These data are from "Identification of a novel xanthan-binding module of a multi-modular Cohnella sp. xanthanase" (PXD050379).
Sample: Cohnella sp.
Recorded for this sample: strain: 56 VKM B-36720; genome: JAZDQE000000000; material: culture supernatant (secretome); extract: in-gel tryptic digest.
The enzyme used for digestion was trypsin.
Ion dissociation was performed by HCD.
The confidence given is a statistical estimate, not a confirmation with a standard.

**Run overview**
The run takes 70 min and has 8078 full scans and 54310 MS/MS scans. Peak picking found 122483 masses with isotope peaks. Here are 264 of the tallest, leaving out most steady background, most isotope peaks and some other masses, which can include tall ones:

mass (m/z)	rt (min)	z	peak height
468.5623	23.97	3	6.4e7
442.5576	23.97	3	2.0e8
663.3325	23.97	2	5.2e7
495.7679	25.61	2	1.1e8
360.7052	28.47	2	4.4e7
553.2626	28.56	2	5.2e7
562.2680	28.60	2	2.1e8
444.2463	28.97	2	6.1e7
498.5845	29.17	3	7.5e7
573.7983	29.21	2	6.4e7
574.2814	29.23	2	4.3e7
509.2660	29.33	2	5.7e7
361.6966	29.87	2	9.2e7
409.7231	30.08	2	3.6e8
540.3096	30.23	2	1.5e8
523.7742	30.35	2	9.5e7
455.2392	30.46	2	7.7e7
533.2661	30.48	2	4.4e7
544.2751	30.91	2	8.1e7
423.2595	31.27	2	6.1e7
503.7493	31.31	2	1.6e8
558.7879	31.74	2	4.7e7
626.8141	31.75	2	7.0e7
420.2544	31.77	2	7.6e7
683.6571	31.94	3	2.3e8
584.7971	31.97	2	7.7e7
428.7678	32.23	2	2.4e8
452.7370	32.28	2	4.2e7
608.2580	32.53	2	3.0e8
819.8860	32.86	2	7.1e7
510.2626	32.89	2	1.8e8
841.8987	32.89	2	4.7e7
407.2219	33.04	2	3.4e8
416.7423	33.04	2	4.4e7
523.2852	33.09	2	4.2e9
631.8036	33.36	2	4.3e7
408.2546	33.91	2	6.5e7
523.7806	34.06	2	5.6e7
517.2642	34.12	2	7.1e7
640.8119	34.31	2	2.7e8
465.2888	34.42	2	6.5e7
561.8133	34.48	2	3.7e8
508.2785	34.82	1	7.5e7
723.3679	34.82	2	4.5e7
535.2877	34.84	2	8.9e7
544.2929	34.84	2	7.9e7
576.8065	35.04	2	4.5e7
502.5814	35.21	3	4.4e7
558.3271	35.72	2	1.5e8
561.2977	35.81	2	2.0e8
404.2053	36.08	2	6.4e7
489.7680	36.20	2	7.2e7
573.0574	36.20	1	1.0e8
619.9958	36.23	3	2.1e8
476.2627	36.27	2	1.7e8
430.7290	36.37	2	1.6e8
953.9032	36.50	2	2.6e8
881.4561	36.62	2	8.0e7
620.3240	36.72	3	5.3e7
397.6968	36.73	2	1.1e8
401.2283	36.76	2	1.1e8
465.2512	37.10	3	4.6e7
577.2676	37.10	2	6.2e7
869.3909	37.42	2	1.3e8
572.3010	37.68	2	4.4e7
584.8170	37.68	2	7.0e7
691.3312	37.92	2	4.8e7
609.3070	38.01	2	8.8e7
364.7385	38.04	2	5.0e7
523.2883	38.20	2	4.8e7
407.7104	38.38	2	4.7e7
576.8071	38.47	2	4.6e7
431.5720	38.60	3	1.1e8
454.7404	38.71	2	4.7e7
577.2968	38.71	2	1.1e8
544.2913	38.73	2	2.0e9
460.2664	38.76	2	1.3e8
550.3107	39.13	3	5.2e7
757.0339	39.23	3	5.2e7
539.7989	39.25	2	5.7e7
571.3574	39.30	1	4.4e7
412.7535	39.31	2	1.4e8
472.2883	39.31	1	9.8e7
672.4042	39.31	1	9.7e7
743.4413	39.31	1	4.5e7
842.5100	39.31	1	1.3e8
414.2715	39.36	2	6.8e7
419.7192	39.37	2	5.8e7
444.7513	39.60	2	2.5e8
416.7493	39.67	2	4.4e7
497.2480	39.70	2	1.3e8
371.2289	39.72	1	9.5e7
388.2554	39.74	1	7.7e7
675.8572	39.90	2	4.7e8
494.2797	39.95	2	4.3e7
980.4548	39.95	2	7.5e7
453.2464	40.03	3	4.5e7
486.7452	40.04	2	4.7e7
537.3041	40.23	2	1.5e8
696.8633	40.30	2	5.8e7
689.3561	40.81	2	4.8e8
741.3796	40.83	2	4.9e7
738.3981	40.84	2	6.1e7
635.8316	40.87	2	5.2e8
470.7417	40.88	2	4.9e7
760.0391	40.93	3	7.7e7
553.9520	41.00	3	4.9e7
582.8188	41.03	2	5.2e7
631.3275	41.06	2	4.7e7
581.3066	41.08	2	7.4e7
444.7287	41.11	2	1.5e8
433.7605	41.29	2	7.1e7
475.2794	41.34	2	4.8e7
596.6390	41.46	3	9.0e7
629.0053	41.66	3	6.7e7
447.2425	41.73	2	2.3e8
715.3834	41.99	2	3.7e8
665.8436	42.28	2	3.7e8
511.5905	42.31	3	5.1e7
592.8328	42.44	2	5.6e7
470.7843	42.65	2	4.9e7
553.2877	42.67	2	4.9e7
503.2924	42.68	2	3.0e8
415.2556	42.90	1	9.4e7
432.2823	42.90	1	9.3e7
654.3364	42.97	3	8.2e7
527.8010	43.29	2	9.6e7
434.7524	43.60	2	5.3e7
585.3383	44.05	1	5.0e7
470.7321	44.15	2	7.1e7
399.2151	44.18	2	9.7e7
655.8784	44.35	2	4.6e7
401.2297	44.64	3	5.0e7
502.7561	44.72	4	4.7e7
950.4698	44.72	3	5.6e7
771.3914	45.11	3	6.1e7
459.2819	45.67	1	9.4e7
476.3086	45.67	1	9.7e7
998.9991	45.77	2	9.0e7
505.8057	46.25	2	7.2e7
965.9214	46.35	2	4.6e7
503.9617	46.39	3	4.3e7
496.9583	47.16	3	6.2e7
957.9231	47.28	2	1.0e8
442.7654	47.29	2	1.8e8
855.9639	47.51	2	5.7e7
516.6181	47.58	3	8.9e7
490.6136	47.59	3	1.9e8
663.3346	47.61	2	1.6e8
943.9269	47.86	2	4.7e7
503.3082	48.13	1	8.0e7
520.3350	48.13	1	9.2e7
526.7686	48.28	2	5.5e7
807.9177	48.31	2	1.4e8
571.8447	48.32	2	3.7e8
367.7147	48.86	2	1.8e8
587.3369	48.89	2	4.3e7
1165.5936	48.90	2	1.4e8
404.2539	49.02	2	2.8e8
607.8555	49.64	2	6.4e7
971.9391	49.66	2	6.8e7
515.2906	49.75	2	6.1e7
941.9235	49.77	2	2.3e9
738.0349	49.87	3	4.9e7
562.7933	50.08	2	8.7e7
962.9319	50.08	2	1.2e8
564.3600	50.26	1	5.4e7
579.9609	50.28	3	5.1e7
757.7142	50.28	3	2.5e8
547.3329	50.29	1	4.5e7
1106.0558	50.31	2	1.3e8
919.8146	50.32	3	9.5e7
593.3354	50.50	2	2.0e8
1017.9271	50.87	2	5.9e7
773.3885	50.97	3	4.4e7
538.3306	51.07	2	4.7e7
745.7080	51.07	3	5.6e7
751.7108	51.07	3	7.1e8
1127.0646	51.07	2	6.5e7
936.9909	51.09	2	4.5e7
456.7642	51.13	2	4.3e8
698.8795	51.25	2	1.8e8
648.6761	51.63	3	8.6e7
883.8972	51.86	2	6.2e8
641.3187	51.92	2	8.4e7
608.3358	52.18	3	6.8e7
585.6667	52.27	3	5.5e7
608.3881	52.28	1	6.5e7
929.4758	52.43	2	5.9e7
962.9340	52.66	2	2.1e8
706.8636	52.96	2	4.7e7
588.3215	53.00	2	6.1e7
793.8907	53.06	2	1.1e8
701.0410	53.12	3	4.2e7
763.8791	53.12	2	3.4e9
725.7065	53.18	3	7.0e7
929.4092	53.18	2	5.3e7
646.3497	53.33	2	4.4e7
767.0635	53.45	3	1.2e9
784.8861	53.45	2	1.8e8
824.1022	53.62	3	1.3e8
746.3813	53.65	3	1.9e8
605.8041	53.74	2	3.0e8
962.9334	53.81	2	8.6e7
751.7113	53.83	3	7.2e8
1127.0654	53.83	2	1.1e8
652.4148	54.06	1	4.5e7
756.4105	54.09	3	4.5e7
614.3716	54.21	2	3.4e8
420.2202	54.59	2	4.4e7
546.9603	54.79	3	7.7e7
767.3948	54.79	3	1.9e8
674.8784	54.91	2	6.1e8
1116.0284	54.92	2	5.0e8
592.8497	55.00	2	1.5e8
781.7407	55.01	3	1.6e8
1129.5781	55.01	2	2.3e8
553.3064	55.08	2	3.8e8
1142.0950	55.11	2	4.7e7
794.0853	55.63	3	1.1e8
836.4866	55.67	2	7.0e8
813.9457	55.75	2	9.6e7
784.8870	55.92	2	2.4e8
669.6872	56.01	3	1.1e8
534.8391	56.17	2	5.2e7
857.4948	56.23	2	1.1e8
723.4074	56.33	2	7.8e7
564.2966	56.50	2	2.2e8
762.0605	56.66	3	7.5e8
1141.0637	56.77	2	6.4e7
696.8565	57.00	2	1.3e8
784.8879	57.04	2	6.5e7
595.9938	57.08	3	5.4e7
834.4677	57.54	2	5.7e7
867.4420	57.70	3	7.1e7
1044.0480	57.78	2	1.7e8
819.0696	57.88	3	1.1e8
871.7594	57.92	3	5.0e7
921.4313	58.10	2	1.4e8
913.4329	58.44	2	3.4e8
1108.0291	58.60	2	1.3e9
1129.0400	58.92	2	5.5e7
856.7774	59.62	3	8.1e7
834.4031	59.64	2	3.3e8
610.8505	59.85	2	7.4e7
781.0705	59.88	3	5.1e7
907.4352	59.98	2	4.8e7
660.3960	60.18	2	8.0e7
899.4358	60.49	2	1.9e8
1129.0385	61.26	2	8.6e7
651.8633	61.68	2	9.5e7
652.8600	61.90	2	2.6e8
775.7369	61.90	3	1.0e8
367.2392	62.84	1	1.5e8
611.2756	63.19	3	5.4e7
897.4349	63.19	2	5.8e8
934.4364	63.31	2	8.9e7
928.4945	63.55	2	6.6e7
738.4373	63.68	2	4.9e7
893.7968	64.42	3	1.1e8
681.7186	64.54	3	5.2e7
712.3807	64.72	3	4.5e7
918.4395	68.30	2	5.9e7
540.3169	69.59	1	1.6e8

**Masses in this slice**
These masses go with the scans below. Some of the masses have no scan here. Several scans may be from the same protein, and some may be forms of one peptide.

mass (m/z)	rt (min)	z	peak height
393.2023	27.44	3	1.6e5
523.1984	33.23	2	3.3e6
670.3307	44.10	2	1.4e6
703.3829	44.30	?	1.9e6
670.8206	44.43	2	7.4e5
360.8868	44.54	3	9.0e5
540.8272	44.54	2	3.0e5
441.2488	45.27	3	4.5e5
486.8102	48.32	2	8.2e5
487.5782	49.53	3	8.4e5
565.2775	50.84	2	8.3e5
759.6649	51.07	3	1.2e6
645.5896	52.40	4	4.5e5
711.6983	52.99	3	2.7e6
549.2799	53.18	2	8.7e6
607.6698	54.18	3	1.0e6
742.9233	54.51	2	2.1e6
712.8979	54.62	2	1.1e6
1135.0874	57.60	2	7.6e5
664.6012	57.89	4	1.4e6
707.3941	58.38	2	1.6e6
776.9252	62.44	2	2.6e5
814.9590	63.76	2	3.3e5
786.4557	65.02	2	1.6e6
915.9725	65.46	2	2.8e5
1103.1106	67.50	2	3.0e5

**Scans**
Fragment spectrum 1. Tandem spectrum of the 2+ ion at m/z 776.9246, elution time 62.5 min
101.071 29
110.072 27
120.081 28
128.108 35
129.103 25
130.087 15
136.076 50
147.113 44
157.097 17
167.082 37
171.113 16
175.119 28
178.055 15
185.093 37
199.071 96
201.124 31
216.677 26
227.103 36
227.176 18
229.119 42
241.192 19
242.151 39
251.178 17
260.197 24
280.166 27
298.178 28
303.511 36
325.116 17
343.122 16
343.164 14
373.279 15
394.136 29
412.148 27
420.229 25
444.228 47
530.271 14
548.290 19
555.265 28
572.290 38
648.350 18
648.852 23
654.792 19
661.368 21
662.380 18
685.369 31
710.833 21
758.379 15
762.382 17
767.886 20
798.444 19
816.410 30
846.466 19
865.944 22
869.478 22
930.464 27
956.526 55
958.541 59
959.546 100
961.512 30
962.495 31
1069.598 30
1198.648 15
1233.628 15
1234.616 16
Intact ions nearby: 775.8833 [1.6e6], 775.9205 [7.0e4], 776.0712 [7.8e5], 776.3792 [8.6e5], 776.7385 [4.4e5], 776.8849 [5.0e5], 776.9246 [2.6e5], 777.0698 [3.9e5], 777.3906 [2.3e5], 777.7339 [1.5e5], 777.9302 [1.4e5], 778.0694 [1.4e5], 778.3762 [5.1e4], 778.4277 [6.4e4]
Peak identities:
- 175.119: y1
- 798.444: y6
- 869.478: y7
- 956.526: y8
- 1069.598: y9
- 1198.648: y10
- 648.350: y11++
- 171.113: b2
- 120.081: F immonium
- 136.076: Y immonium
- 648.852: y11++ isotope
Rank 1: LGSPELSAYLLSFR, 99%

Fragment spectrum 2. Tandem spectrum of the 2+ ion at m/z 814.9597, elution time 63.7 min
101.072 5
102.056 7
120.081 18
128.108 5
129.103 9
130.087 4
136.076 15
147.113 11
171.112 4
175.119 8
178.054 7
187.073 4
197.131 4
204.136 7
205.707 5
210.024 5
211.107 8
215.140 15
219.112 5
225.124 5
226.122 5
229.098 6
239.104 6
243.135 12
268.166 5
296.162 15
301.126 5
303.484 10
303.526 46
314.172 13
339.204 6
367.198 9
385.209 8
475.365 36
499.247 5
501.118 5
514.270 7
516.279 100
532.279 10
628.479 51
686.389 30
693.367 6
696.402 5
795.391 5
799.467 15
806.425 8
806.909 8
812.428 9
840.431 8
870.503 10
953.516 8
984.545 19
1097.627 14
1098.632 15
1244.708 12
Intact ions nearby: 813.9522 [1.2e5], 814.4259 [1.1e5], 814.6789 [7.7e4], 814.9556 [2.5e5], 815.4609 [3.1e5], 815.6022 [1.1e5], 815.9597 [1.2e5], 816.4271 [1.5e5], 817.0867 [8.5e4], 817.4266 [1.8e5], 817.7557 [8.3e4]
Peak identities:
- 147.113: y1
- 204.136: y2
- 516.279: y5
- 686.389: y7
- 799.467: y8
- 870.503: y9
- 984.545: y10
- 1097.627: y11
- 1244.708: y12
- 243.135: b2
- 314.172: b3
- 385.209: b4
- 532.279: b5
- 129.103: y1-H2O
- 130.087: y1-NH3
- 499.247: y5-NH3
- 225.124: b2-H2O
- 296.162: b3-H2O
- 367.198: b4-H2O
- 514.270: b5-H2O
- 812.428: b8-H2O
- 102.056: a1
- 215.140: a2
- 171.112: internal-LG
- 219.112: internal-AF
- 268.166: internal-GIP
- 120.081: F immonium
- 1098.632: y11 isotope
Rank 1: ELAAFLNALGIPNTGK, 99%

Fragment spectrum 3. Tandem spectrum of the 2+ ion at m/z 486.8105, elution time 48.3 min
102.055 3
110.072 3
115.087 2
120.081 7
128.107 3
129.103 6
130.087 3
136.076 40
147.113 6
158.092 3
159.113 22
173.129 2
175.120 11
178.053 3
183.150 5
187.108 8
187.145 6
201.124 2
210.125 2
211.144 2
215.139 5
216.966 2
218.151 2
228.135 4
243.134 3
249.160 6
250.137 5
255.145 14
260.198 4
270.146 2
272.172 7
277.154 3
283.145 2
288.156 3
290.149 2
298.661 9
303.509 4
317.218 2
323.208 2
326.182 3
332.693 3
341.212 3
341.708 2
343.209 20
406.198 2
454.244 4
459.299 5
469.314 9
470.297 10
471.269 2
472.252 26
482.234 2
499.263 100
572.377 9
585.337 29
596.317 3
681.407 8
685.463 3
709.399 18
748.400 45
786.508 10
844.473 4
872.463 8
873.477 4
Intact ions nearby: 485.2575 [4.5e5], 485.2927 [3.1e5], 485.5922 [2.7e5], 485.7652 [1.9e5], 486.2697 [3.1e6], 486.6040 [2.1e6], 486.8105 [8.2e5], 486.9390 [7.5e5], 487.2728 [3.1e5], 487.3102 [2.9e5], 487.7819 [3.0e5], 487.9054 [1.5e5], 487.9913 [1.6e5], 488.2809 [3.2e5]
Peak identities:
- 147.113: y1
- 218.151: y2
- 317.218: y3
- 572.377: y6
- 685.463: y7
- 786.508: y8
- 187.108: b2
- 288.156: b3
- 129.103: y1-H2O
- 130.087: y1-NH3
- 201.124: y2-NH3
- 270.146: b3-H2O
- 159.113: a2
Rank 1: SVTLIAAVAK, 90%
Further peaks fit a co-eluting peptide: DRLNPLYLEAPR (3+, m/z 486.27): y1 175.120, y2 272.172, y3 343.209, y4 472.252, b4 499.263, y5 585.337, b5 596.317, b6 709.399, y6 748.400, b7 872.463

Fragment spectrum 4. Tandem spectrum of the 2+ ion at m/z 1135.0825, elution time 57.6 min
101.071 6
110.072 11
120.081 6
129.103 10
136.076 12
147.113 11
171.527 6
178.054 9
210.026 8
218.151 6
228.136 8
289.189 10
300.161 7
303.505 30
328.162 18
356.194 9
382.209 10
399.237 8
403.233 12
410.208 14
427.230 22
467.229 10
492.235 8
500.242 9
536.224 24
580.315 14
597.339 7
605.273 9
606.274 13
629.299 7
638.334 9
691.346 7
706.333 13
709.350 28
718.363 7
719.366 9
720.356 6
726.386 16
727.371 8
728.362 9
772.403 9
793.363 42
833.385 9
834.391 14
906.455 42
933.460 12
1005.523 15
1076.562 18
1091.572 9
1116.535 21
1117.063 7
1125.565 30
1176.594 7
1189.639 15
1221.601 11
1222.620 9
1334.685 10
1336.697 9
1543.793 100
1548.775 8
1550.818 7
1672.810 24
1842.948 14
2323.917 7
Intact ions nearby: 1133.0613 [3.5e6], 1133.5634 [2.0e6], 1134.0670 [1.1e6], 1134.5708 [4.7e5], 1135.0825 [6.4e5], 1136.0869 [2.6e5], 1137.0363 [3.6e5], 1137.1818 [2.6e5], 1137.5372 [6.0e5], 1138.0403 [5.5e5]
Peak identities:
- 536.224: y5
- 706.333: y7
- 793.363: y8
- 906.455: y9
- 1005.523: y10
- 1076.562: y11
- 1189.639: y12
- 1543.793: y15
- 772.403: y15++
- 1672.810: y16
- 1842.948: y18
- 328.162: b4
- 427.230: b5
- 597.339: b7
- 726.386: b8
- 410.208: b5-NH3
- 467.229: b6-NH3
- 580.315: b7-NH3
- 709.350: b8-NH3
- 1176.594: b12-NH3
- 399.237: a5
- 228.136: internal-GIG
- 356.194: internal-AANV
- 101.071: Q immonium
Rank 1: AAANVGLEPEQLAVISGIGC[+57.0215]SGR, 99%

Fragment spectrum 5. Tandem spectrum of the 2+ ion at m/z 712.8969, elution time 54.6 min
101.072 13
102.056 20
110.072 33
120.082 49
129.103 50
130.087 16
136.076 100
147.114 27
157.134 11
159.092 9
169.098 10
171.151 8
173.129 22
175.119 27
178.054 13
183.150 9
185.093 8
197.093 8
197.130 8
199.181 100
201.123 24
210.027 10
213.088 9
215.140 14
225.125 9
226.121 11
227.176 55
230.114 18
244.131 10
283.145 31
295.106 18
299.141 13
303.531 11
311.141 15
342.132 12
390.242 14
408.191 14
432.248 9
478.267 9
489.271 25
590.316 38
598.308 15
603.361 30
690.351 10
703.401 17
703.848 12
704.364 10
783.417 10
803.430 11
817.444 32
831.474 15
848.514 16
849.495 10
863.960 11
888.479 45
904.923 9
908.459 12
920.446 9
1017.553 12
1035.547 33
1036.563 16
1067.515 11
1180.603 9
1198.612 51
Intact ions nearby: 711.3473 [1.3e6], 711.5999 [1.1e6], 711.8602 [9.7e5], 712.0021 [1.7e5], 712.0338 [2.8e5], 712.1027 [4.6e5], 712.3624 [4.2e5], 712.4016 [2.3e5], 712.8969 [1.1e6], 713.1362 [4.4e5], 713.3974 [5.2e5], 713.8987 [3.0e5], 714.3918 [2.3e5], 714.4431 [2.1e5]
Peak identities:
- 147.114: y1
- 432.248: y4
- 489.271: y5
- 590.316: y6
- 703.401: y7
- 817.444: y8
- 888.479: y9
- 1035.547: y10
- 1198.612: y11
- 227.176: b2
- 390.242: b3
- 129.103: y1-H2O
- 130.087: y1-NH3
- 1180.603: y11-H2O
- 199.181: a2
- 197.130: internal-LT-H2O
- 215.140: internal-LT
- 283.145: internal-YF-CO
- 311.141: internal-YF
- 120.082: F immonium
- 136.076: Y immonium
Rank 1: LIYFANLTGPTSK, 99%

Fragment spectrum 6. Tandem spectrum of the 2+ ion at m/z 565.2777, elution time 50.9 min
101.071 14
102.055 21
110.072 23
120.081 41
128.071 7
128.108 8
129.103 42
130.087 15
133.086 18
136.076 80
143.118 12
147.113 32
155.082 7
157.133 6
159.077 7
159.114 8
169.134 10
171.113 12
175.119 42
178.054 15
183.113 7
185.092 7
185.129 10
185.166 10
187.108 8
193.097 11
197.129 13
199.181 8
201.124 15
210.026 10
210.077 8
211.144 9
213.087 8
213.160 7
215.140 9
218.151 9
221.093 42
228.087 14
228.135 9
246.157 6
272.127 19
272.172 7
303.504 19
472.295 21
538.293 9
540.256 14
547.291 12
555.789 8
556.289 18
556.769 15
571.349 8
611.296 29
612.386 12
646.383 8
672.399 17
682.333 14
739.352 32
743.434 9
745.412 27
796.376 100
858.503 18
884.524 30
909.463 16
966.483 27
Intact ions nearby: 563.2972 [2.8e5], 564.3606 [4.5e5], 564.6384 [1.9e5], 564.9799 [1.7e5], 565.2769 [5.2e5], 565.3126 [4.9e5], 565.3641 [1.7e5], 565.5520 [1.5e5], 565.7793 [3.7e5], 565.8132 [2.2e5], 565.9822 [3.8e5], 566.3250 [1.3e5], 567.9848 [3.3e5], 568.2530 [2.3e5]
Peak identities:
- 175.119: y1
- 540.256: y3
- 611.296: y4
- 682.333: y5
- 739.352: y6
- 796.376: y7
- 909.463: y8
- 966.483: y9
- 221.093: b2
- 193.097: a2
- 556.769: parent-NH3++
- 143.118: internal-GL-CO
- 171.113: internal-GL
- 228.135: internal-GLG
- 120.081: F immonium
- 136.076: Y immonium
Rank 1: YGLGGAAFW[+31.9898]R, 90%

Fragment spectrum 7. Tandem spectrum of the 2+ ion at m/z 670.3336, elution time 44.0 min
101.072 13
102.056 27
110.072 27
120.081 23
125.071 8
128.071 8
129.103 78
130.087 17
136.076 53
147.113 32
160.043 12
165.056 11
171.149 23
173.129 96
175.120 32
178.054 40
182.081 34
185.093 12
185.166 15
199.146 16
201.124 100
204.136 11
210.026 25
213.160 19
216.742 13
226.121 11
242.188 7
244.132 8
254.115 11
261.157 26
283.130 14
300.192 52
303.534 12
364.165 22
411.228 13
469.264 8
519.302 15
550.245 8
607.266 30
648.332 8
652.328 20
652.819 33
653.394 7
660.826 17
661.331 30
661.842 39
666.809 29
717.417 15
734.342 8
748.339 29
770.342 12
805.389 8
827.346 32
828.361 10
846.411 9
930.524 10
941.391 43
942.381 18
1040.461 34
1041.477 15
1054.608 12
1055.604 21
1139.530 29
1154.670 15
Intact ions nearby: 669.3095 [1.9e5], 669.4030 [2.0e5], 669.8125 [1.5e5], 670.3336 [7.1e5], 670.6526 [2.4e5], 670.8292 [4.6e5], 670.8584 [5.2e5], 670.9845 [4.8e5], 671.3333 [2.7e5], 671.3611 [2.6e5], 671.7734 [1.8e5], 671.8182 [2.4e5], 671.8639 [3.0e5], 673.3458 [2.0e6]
Peak identities:
- 147.113: y1
- 204.136: y2
- 364.165: y3
- 550.245: y4
- 607.266: y5
- 770.342: y6
- 827.346: y7
- 941.391: y8
- 1040.461: y9
- 1139.530: y10
- 201.124: b2
- 300.192: b3
- 129.103: y1-H2O
- 130.087: y1-NH3
- 173.129: a2
- 661.331: parent-H2O++
- 171.149: internal-VV-CO
- 199.146: internal-VV
- 136.076: Y immonium
Rank 1: TVVVNGYGWC[+57.0215]GK, 99%

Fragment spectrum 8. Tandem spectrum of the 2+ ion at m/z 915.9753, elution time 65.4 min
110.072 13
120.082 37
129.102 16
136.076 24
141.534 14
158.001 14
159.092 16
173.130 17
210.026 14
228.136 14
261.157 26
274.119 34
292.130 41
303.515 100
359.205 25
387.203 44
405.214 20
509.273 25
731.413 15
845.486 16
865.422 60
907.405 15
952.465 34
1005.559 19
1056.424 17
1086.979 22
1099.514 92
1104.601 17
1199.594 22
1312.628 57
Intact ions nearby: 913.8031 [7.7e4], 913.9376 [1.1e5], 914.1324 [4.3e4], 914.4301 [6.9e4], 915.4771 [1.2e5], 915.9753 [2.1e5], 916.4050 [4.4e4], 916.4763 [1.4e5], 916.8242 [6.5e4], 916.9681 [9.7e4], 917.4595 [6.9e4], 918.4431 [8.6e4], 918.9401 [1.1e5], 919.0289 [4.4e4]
Peak identities:
- 261.157: y2
- 509.273: y4
- 865.422: y7
- 952.465: y8
- 1099.514: y9
- 1312.628: y11
- 292.130: b3
- 405.214: b4
- 731.413: b7
- 129.102: y1-H2O
- 274.119: b3-H2O
- 387.203: b4-H2O
- 228.136: internal-IN
- 120.082: F immonium
Rank 1: GFSLINVFSPC[+57.0215]VTFNK via the M+1 peak, 99%

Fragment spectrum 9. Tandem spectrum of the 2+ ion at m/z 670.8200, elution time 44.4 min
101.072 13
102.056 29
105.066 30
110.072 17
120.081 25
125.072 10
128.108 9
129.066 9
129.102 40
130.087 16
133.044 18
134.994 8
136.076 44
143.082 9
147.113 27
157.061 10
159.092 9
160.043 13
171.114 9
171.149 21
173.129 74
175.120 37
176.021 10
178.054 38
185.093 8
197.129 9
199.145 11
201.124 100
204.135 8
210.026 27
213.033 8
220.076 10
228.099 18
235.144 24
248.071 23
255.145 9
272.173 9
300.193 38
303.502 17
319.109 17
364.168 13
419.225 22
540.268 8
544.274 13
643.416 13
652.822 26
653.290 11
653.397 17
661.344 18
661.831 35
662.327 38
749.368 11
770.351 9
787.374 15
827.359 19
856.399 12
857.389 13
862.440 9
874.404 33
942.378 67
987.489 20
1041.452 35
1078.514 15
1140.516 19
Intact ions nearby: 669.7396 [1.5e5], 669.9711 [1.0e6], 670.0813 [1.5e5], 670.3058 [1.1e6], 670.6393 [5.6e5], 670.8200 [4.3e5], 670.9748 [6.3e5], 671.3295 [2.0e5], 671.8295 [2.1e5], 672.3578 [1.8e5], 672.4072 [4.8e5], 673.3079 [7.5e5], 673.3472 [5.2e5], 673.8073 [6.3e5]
Against scan 7, this peptide measures about 0.97 Da heavier. Shared peaks include scan 7's b2, b3, y1, y2, y3 and y7. Moved by the same mass: that scan's y8 to 942.378, y9 to 1041.452, y10 to 1140.516.
Peak identities:
- 147.113: y1
- 204.135: y2
- 364.168: y3
- 827.359: y7
- 942.378: y8
- 1041.452: y9
- 1140.516: y10
- 201.124: b2
- 300.193: b3
- 129.102: y1-H2O
- 130.087: y1-NH3
- 173.129: a2
- 133.044: C(cam) immonium
- 136.076: Y immonium
- 159.092: W immonium
Rank 1: TVVVN[+0.9840]GYGWC[+57.0215]GK, 99%

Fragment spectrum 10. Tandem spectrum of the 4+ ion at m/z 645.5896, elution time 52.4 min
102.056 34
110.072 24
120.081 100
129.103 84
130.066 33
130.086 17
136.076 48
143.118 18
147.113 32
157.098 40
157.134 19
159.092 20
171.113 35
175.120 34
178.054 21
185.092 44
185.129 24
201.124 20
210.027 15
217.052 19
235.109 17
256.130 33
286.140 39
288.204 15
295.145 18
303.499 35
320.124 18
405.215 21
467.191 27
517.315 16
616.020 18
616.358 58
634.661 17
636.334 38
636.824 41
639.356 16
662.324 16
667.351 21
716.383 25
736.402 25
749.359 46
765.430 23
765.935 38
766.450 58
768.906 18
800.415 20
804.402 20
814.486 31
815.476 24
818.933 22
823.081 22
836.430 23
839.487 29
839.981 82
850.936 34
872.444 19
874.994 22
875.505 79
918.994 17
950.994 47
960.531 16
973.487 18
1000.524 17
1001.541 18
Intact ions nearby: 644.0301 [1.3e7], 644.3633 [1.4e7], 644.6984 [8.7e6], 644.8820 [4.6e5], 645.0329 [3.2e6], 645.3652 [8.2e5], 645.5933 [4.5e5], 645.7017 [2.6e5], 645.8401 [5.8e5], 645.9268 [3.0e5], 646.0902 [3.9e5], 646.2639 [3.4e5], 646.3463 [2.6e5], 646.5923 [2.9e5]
Peak identities:
- 147.113: y1
- 973.487: y9
- 800.415: y15++
- 850.936: y16++
- 950.994: y18++
- 1000.524: y19++
- 667.351: y19+++
- 716.383: y20+++
- 157.098: b2
- 286.140: b3
- 130.086: y1-NH3
- 818.933: y16-CH4SO++
- 918.994: y18-CH4SO++
- 129.103: a2
- 102.056: E immonium
- 110.072: H immonium
- 120.081: F immonium
Rank 1: VGEFFVTVTGNKDVITGAHIAQ[+0.9840]M[+15.9949]K, 75%

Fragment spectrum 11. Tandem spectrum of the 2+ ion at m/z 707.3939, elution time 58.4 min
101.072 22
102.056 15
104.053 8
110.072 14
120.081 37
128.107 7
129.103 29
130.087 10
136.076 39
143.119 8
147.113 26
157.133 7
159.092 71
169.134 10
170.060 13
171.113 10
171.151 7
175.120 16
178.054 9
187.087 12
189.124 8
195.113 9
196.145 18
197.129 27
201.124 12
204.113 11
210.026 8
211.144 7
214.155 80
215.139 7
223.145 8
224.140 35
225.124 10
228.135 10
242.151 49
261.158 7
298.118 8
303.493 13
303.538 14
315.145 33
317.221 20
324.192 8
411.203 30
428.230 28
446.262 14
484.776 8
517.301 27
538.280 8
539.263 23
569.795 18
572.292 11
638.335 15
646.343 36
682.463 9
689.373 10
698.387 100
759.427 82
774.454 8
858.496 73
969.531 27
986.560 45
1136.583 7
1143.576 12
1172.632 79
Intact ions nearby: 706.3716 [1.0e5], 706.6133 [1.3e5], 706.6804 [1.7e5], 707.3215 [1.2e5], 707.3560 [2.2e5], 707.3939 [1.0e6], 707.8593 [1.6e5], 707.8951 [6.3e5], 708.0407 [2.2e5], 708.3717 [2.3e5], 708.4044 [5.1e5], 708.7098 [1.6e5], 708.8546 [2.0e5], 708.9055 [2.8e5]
Peak identities:
- 147.113: y1
- 317.221: y3
- 446.262: y4
- 517.301: y5
- 646.343: y6
- 759.427: y7
- 858.496: y8
- 986.560: y9
- 1172.632: y10
- 242.151: b2
- 428.230: b3
- 129.103: y1-H2O
- 130.087: y1-NH3
- 969.531: y9-NH3
- 484.776: y9-H2O++
- 224.140: b2-H2O
- 225.124: b2-NH3
- 411.203: b3-NH3
- 538.280: b4-H2O
- 539.263: b4-NH3
- 638.335: b5-NH3
- 1136.583: b10-H2O
- 101.072: a1
- 214.155: a2
- 698.387: parent-H2O++
- 143.119: internal-GL-CO
- 171.113: internal-GL
- 228.135: internal-QV
- 315.145: internal-WQ
- 102.056: E immonium
- 159.092: W immonium
Rank 1: QLWQVLEAEGLK, 99%

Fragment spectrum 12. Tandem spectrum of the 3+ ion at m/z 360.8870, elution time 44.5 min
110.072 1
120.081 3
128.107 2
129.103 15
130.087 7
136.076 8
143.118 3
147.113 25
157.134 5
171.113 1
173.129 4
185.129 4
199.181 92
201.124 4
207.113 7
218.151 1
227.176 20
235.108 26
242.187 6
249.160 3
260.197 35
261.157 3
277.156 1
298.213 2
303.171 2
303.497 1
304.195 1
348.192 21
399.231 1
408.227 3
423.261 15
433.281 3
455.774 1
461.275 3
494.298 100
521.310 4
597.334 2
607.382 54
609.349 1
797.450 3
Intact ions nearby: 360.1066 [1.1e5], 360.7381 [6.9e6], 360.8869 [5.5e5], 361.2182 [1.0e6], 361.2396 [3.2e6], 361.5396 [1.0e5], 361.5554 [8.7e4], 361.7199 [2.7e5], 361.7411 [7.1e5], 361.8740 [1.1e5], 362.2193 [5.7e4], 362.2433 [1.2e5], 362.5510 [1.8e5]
Peak identities:
- 147.113: y1
- 218.151: y2
- 597.334: y5
- 797.450: y7
- 399.231: y7++
- 455.774: y8++
- 171.113: b2
- 129.103: y1-H2O
- 130.087: y1-NH3
- 201.124: y2-NH3
- 143.118: a2
- 110.072: H immonium
Rank 1: VAISLHLEAK, 90%

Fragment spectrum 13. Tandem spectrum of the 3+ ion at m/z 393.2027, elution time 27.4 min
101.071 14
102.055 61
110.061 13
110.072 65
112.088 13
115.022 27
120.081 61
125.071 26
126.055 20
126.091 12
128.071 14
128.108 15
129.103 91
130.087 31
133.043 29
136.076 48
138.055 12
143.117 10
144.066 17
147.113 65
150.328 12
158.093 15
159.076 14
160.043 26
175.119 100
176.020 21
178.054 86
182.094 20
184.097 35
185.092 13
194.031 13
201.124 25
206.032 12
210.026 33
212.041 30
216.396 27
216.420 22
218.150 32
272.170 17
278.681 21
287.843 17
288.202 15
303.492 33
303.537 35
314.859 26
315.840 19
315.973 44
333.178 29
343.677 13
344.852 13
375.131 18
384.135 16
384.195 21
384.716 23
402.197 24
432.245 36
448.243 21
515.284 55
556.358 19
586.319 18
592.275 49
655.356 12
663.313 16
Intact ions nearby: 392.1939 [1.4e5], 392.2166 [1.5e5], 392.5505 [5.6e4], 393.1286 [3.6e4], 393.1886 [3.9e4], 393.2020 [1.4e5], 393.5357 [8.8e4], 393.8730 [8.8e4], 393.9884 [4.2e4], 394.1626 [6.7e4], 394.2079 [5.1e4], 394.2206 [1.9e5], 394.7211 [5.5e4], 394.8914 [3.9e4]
Peak identities: none made
Rank 1: unidentified

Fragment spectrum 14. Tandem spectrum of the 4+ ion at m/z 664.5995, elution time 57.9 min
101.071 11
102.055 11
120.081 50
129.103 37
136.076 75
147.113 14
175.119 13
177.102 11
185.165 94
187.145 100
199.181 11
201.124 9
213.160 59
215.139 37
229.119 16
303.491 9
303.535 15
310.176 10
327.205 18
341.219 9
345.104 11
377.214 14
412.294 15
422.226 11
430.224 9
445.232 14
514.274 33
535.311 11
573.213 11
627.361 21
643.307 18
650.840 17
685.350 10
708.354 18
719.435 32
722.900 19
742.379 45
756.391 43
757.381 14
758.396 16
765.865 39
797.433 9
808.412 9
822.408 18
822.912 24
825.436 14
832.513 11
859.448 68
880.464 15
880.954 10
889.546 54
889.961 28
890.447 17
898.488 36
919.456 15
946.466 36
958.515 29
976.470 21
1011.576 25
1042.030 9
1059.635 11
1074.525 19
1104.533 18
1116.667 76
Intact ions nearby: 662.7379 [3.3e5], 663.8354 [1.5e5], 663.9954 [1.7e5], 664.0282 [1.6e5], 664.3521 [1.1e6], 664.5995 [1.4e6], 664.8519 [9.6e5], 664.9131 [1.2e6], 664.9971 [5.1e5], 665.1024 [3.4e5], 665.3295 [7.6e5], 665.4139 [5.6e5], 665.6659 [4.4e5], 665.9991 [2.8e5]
Peak identities:
- 175.119: y1
- 377.214: y3
- 514.274: y4
- 627.361: y5
- 758.396: y6
- 859.448: y7
- 430.224: y7++
- 958.515: y8
- 650.840: y12++
- 708.354: y13++
- 765.865: y14++
- 822.408: y15++
- 215.139: b2
- 445.232: b4
- 898.488: b8
- 1011.576: b9
- 889.961: b17-NH3++
- 187.145: a2
- 327.205: internal-TKP
- 345.104: internal-DDGG
- 102.055: E immonium
- 822.912: y15++ isotope
Rank 1: TLETKPDLIIDDGGDLVTMLHTTR via the M+1 peak, 99%

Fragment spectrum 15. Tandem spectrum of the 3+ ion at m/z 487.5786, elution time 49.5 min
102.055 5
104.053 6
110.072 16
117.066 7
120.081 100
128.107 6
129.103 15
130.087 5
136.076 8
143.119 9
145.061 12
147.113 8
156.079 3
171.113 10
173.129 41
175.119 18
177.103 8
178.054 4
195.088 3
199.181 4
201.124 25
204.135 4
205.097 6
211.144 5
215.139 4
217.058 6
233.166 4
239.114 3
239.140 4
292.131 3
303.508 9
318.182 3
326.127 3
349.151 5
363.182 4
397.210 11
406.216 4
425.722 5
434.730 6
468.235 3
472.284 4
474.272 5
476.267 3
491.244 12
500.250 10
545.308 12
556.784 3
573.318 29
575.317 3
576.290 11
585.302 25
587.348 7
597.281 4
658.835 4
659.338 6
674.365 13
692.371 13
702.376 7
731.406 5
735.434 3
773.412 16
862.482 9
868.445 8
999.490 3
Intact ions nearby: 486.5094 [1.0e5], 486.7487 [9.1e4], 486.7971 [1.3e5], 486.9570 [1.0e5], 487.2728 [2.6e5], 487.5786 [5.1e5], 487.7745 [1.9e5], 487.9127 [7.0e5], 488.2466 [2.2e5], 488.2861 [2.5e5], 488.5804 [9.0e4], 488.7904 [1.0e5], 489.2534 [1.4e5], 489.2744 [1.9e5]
Peak identities:
- 175.119: y1
- 363.182: y3
- 476.267: y4
- 573.318: y5
- 674.365: y6
- 406.216: y7++
- 868.445: y8
- 434.730: y8++
- 999.490: y9
- 500.250: y9++
- 556.784: y10++
- 585.302: y11++
- 658.835: y12++
- 145.061: b2
- 292.131: b3
- 349.151: b4
- 397.210: y7-H2O++
- 425.722: y8-H2O++
- 491.244: y9-H2O++
- 576.290: y11-H2O++
- 117.066: a2
- 143.119: internal-GI-CO
- 171.113: internal-GI
- 177.103: internal-GF-CO
- 195.088: internal-GH
- 205.097: internal-GF
- 211.144: internal-PI
- 239.114: internal-HT
- 318.182: internal-FGI
- 326.127: internal-MGH
- 104.053: M immonium
- 110.072: H immonium
- 120.081: F immonium
- 659.338: y12++ isotope
Rank 1: SGFGIMGHTPIMGR, 99%

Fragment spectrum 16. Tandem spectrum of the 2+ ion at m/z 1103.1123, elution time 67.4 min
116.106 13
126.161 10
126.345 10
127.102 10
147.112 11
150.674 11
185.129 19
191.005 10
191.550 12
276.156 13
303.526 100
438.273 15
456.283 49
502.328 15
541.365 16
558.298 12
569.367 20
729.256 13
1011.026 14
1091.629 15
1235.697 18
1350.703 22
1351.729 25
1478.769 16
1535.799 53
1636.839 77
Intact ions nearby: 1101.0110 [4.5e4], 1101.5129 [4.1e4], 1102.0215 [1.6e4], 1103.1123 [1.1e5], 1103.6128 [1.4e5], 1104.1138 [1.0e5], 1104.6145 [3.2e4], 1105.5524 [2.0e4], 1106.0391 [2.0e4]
Peak identities:
- 147.112: y1
- 276.156: y2
- 502.328: y4
- 1091.629: y9
- 1235.697: y11
- 1350.703: y12
- 1478.769: y13
- 1535.799: y14
- 1636.839: y15
- 1011.026: y19++
- 185.129: b2
- 456.283: b5
- 569.367: b6
- 438.273: b5-H2O
Rank 1: ALITGITGQDGSYLAELLLEK, 99%

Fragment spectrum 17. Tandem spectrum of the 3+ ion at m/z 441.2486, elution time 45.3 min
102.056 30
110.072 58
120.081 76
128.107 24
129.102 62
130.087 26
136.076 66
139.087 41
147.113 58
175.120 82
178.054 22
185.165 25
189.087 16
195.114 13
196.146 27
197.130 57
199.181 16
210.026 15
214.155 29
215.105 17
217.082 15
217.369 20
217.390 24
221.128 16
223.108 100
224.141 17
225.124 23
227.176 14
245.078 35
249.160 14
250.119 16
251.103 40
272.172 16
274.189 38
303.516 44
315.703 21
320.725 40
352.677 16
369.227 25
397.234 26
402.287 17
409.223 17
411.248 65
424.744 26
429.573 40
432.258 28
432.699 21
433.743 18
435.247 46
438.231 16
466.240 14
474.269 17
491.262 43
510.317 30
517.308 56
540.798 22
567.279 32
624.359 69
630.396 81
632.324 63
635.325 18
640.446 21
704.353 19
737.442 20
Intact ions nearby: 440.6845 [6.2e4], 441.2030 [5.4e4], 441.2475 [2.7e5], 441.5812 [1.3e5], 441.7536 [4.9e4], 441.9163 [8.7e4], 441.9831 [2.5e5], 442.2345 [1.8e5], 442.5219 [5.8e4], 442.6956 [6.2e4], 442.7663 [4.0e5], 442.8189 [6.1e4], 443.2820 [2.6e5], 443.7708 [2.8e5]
Peak identities:
- 175.120: y1
- 274.189: y2
- 411.248: y3
- 510.317: y4
- 624.359: y5
- 737.442: y6
- 369.227: y6++
- 433.743: y7++
- 491.262: y8++
- 540.798: y9++
- 424.744: y7-H2O++
- 224.141: b2-H2O
- 225.124: b2-NH3
- 567.279: b5-H2O
- 214.155: a2
- 435.247: parent-H2O+++
- 102.056: E immonium
- 110.072: H immonium
Rank 1: QLVDELNVHVR, 99%

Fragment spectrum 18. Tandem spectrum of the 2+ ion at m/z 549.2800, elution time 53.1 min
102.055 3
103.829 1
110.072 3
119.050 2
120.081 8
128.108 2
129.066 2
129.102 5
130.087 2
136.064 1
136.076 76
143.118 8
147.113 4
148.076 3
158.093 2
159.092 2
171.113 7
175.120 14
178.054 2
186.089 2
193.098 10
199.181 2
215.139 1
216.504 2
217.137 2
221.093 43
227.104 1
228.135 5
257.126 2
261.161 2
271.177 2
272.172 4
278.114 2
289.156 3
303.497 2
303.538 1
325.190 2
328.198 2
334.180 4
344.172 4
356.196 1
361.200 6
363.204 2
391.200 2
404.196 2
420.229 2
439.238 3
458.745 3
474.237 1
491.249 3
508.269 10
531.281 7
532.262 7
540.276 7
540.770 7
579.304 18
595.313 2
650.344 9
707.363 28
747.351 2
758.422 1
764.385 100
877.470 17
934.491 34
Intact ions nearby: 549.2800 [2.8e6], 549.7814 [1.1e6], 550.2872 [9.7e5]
Relative to scan 6, this peptide measures about 32.00 Da lighter. The peaks in common include scan 6's b2 and y1. Shifted by that mass: scan 6's y3 to 508.269, y4 to 579.304, y5 to 650.344, y6 to 707.363, y7 to 764.385.
Peak identities:
- 175.120: y1
- 361.200: y2
- 508.269: y3
- 579.304: y4
- 650.344: y5
- 707.363: y6
- 764.385: y7
- 877.470: y8
- 439.238: y8++
- 934.491: y9
- 221.093: b2
- 334.180: b3
- 391.200: b4
- 158.093: y1-NH3
- 344.172: y2-NH3
- 747.351: y7-NH3
- 193.098: a2
- 363.204: a4
- 540.276: parent-H2O++
- 540.770: parent-NH3++
- 129.066: internal-GA
- 143.118: internal-GL-CO
- 171.113: internal-GL
- 186.089: internal-GGA
- 228.135: internal-GLG
- 257.126: internal-GGAA
- 120.081: F immonium
- 136.076: Y immonium
- 159.092: W immonium
Rank 1: YGLGGAAFWR, 99%

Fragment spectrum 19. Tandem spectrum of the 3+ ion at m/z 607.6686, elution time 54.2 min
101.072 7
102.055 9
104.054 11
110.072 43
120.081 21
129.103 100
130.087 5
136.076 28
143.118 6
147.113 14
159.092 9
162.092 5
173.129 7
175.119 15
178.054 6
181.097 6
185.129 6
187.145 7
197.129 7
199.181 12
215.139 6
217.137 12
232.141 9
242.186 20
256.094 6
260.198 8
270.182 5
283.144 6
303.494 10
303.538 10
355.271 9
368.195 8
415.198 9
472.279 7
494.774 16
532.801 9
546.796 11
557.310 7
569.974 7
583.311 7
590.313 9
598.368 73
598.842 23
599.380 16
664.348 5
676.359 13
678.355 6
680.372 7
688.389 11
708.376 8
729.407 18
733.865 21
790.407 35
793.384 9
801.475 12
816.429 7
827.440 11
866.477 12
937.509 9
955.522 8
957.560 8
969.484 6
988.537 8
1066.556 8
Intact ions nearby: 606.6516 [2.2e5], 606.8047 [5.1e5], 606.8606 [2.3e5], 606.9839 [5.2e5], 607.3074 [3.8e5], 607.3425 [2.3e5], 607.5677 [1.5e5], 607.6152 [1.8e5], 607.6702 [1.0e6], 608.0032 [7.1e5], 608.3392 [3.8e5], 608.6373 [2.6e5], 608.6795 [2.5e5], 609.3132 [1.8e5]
Peak identities:
- 175.119: y1
- 598.368: y5
- 729.407: y6
- 866.477: y7
- 937.509: y8
- 1066.556: y9
- 583.311: y10++
- 676.359: y11++
- 733.865: y12++
- 790.407: y13++
- 569.974: y14+++
- 242.186: b2
- 355.271: b3
- 955.522: b8
- 546.796: b9++
- 415.198: internal-IDW
- 104.054: M immonium
- 110.072: H immonium
- 159.092: W immonium
Rank 1: LKIDWVQ[+0.9840]AHMPVLNR, 98%

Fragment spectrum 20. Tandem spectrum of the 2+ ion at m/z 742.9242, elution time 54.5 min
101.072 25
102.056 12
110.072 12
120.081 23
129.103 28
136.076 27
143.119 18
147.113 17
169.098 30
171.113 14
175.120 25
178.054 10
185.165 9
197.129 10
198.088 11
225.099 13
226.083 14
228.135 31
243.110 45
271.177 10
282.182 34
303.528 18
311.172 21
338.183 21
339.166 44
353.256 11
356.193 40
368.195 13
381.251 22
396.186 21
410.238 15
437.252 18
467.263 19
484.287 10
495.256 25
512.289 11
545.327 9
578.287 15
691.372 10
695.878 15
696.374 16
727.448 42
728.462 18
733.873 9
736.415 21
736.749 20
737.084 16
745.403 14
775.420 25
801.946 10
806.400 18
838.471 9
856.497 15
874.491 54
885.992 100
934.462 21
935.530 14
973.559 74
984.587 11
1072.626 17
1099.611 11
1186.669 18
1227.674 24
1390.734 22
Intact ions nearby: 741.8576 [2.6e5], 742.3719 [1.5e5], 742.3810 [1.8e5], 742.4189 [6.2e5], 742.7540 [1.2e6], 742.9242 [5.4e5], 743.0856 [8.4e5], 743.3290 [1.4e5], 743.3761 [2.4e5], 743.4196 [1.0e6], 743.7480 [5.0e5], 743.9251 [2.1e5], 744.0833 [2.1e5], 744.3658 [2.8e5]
Peak identities:
- 147.113: y1
- 545.327: y5
- 775.420: y7
- 874.491: y8
- 973.559: y9
- 1072.626: y10
- 1186.669: y11
- 171.113: b2
- 228.135: b3
- 512.289: b6
- 129.103: y1-H2O
- 396.186: b5-NH3
- 495.256: b6-NH3
- 143.119: a2
- 484.287: a6
- 243.110: internal-GAN
- 356.193: internal-LGAN
- 102.056: E immonium
Rank 1: GLGANVVVTEVDAIK, 99%
Further peaks fit a co-eluting peptide: IPAKPSPFIGATLQDISSSAAR (3+, m/z 743.08): y1 175.120, b3 282.182, y6 578.287, y7 691.372, y8 806.400, y9 934.462

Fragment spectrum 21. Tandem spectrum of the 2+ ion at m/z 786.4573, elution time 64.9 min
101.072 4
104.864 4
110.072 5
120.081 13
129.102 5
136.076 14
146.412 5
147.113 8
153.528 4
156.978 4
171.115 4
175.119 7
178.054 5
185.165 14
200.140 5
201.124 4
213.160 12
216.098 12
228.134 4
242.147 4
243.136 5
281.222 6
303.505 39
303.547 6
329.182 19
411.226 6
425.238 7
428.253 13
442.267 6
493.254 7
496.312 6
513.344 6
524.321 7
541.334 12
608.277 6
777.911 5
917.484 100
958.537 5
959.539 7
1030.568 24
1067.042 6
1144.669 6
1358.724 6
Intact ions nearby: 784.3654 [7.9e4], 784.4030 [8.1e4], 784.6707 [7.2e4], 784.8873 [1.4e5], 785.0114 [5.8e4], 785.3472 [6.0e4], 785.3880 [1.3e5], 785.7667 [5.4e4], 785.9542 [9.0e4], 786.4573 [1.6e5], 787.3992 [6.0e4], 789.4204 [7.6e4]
Peak identities:
- 175.119: y1
- 493.254: y4
- 608.277: y5
- 917.484: y8
- 1030.568: y9
- 213.160: b2
- 428.253: b4
- 541.334: b5
- 411.226: b4-NH3
- 185.165: a2
- 200.140: internal-NL-CO
- 201.124: internal-VT
- 216.098: internal-TN
- 228.134: internal-NL
- 329.182: internal-TNL
- 425.238: internal-PVLD
- 442.267: internal-TNLL
- 120.081: F immonium
Rank 1: LVTNLLPVLDNFGR via the M+1 peak, 99%

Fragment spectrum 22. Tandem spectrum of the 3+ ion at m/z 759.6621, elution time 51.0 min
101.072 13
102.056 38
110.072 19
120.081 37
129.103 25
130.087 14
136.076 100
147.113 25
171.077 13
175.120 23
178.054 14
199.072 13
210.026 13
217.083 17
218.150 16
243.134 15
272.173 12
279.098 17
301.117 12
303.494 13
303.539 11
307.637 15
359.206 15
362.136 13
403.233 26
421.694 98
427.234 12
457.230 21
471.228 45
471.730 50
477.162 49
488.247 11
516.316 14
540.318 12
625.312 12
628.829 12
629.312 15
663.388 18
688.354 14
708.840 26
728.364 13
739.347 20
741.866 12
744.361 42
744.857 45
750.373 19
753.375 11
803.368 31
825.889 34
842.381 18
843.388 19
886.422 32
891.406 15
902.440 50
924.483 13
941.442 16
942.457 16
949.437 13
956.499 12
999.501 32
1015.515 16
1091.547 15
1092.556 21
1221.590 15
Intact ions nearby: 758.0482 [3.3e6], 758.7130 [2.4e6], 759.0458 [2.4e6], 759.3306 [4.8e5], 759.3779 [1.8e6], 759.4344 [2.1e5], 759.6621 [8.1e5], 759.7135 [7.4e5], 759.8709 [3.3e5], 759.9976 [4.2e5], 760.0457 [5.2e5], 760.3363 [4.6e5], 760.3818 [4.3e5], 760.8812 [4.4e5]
Peak identities:
- 175.120: y1
- 272.173: y2
- 359.206: y3
- 488.247: y4
- 625.312: y5
- 739.347: y6
- 886.422: y7
- 999.501: y8
- 628.829: y11++
- 708.840: y12++
- 744.361: y13++
- 891.406: y15++
- 217.083: b2
- 471.228: y4-NH3
- 199.072: b2-H2O
- 362.136: b3-H2O
- 477.162: b4-H2O
- 102.056: a1
- 110.072: H immonium
- 120.081: F immonium
- 136.076: Y immonium
- 744.857: y13++ isotope
Rank 1: ESYDM[+15.9949]FAC[+57.0215]SGILFNHESPR via the M+1 peak, 99%

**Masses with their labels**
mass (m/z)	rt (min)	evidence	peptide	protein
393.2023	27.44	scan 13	no label	-
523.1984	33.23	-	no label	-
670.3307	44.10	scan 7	TVVVNGYGWC[+57.0215]GK	ahcY
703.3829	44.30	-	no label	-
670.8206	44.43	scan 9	TVVVN[+0.9840]GYGWC[+57.0215]GK	ahcY
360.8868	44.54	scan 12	VAISLHLEAK	ahcY
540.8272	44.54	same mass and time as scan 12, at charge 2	VAISLHLEAK	ahcY
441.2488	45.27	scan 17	QLVDELNVHVR	ligA
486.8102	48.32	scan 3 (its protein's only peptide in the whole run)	SVTLIAAVAK	Dihydrofolate reductase (A0ABT6TFT7) (rests on one peptide)
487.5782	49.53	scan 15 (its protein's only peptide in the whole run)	SGFGIMGHTPIMGR	FAD-dependent oxidoreductase (A0ABT6TE77) (rests on one peptide)
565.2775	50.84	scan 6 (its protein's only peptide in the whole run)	YGLGGAAFW[+31.9898]R	Stalk domain-containing protein (A0ABT6TG56) (rests on one peptide)
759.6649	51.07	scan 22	ESYDM[+15.9949]FAC[+57.0215]SGILFNHESPR via the M+1 peak	gmd
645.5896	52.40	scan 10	VGEFFVTVTGNKDVITGAHIAQ[+0.9840]M[+15.9949]K (uncertain)	ahcY, if the peptide is right
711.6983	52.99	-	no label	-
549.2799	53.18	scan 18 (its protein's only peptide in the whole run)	YGLGGAAFWR	Stalk domain-containing protein (A0ABT6TG56) (rests on one peptide)
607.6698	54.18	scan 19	LKIDWVQ[+0.9840]AHMPVLNR	a variant or close relative of ahcY
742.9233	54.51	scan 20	GLGANVVVTEVDAIK	ahcY
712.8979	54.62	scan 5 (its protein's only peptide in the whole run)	LIYFANLTGPTSK	2,3-diketo-5-methylthiopentyl-1-phosphate enolase (A0ABT6TFC4) (rests on one peptide)
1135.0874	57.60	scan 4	AAANVGLEPEQLAVISGIGC[+57.0215]SGR	2-oxoglutarate ferredoxin oxidoreductase subunit beta (A0A3D9KJB5)
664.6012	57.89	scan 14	TLETKPDLIIDDGGDLVTMLHTTR via the M+1 peak	ahcY
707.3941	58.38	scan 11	QLWQVLEAEGLK	grpE
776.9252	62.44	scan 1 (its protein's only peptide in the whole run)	LGSPELSAYLLSFR	Spo0B domain-containing protein (A0ABT6TDG4) (rests on one peptide)
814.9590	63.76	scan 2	ELAAFLNALGIPNTGK	ligA
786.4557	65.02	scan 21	LVTNLLPVLDNFGR via the M+1 peak	grpE
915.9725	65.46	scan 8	GFSLINVFSPC[+57.0215]VTFNK via the M+1 peak	2-oxoglutarate ferredoxin oxidoreductase subunit beta (A0A3D9KJB5)
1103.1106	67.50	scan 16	ALITGITGQDGSYLAELLLEK	gmd

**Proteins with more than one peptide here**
- Scans 2 and 17: 2 peptides of DNA ligase (ligA, A0ABT6TU96, Cohnella hashimotonis). These scans cover residues 10-20 and 507-522 of its 678 residues.
- Scans 4 and 8: 2 peptides of 2-oxoglutarate ferredoxin oxidoreductase subunit beta (DFP98_103334, A0A3D9KJB5, Cohnella phaseoli). These scans cover residues 31-53 and 189-204 of its 288 residues.
- Scans 7, 9, 12, 14, 19 and 20: 5 peptides of Adenosylhomocysteinase (ahcY, A0ABT6TKW8, Cohnella hashimotonis) or of its close relatives. Scan 10 may belong here too.
- Scans 11 and 21: 2 peptides of Protein GrpE (grpE, A0ABT6TK29, Cohnella hashimotonis). These scans cover residues 87-100 and 124-135 of its 189 residues.
- Scans 16 and 22: 2 peptides of GDP-mannose 4,6-dehydratase (gmd, A0A3D9KF20, Cohnella phaseoli). These scans cover residues 4-24 and 163-181 of its 342 residues.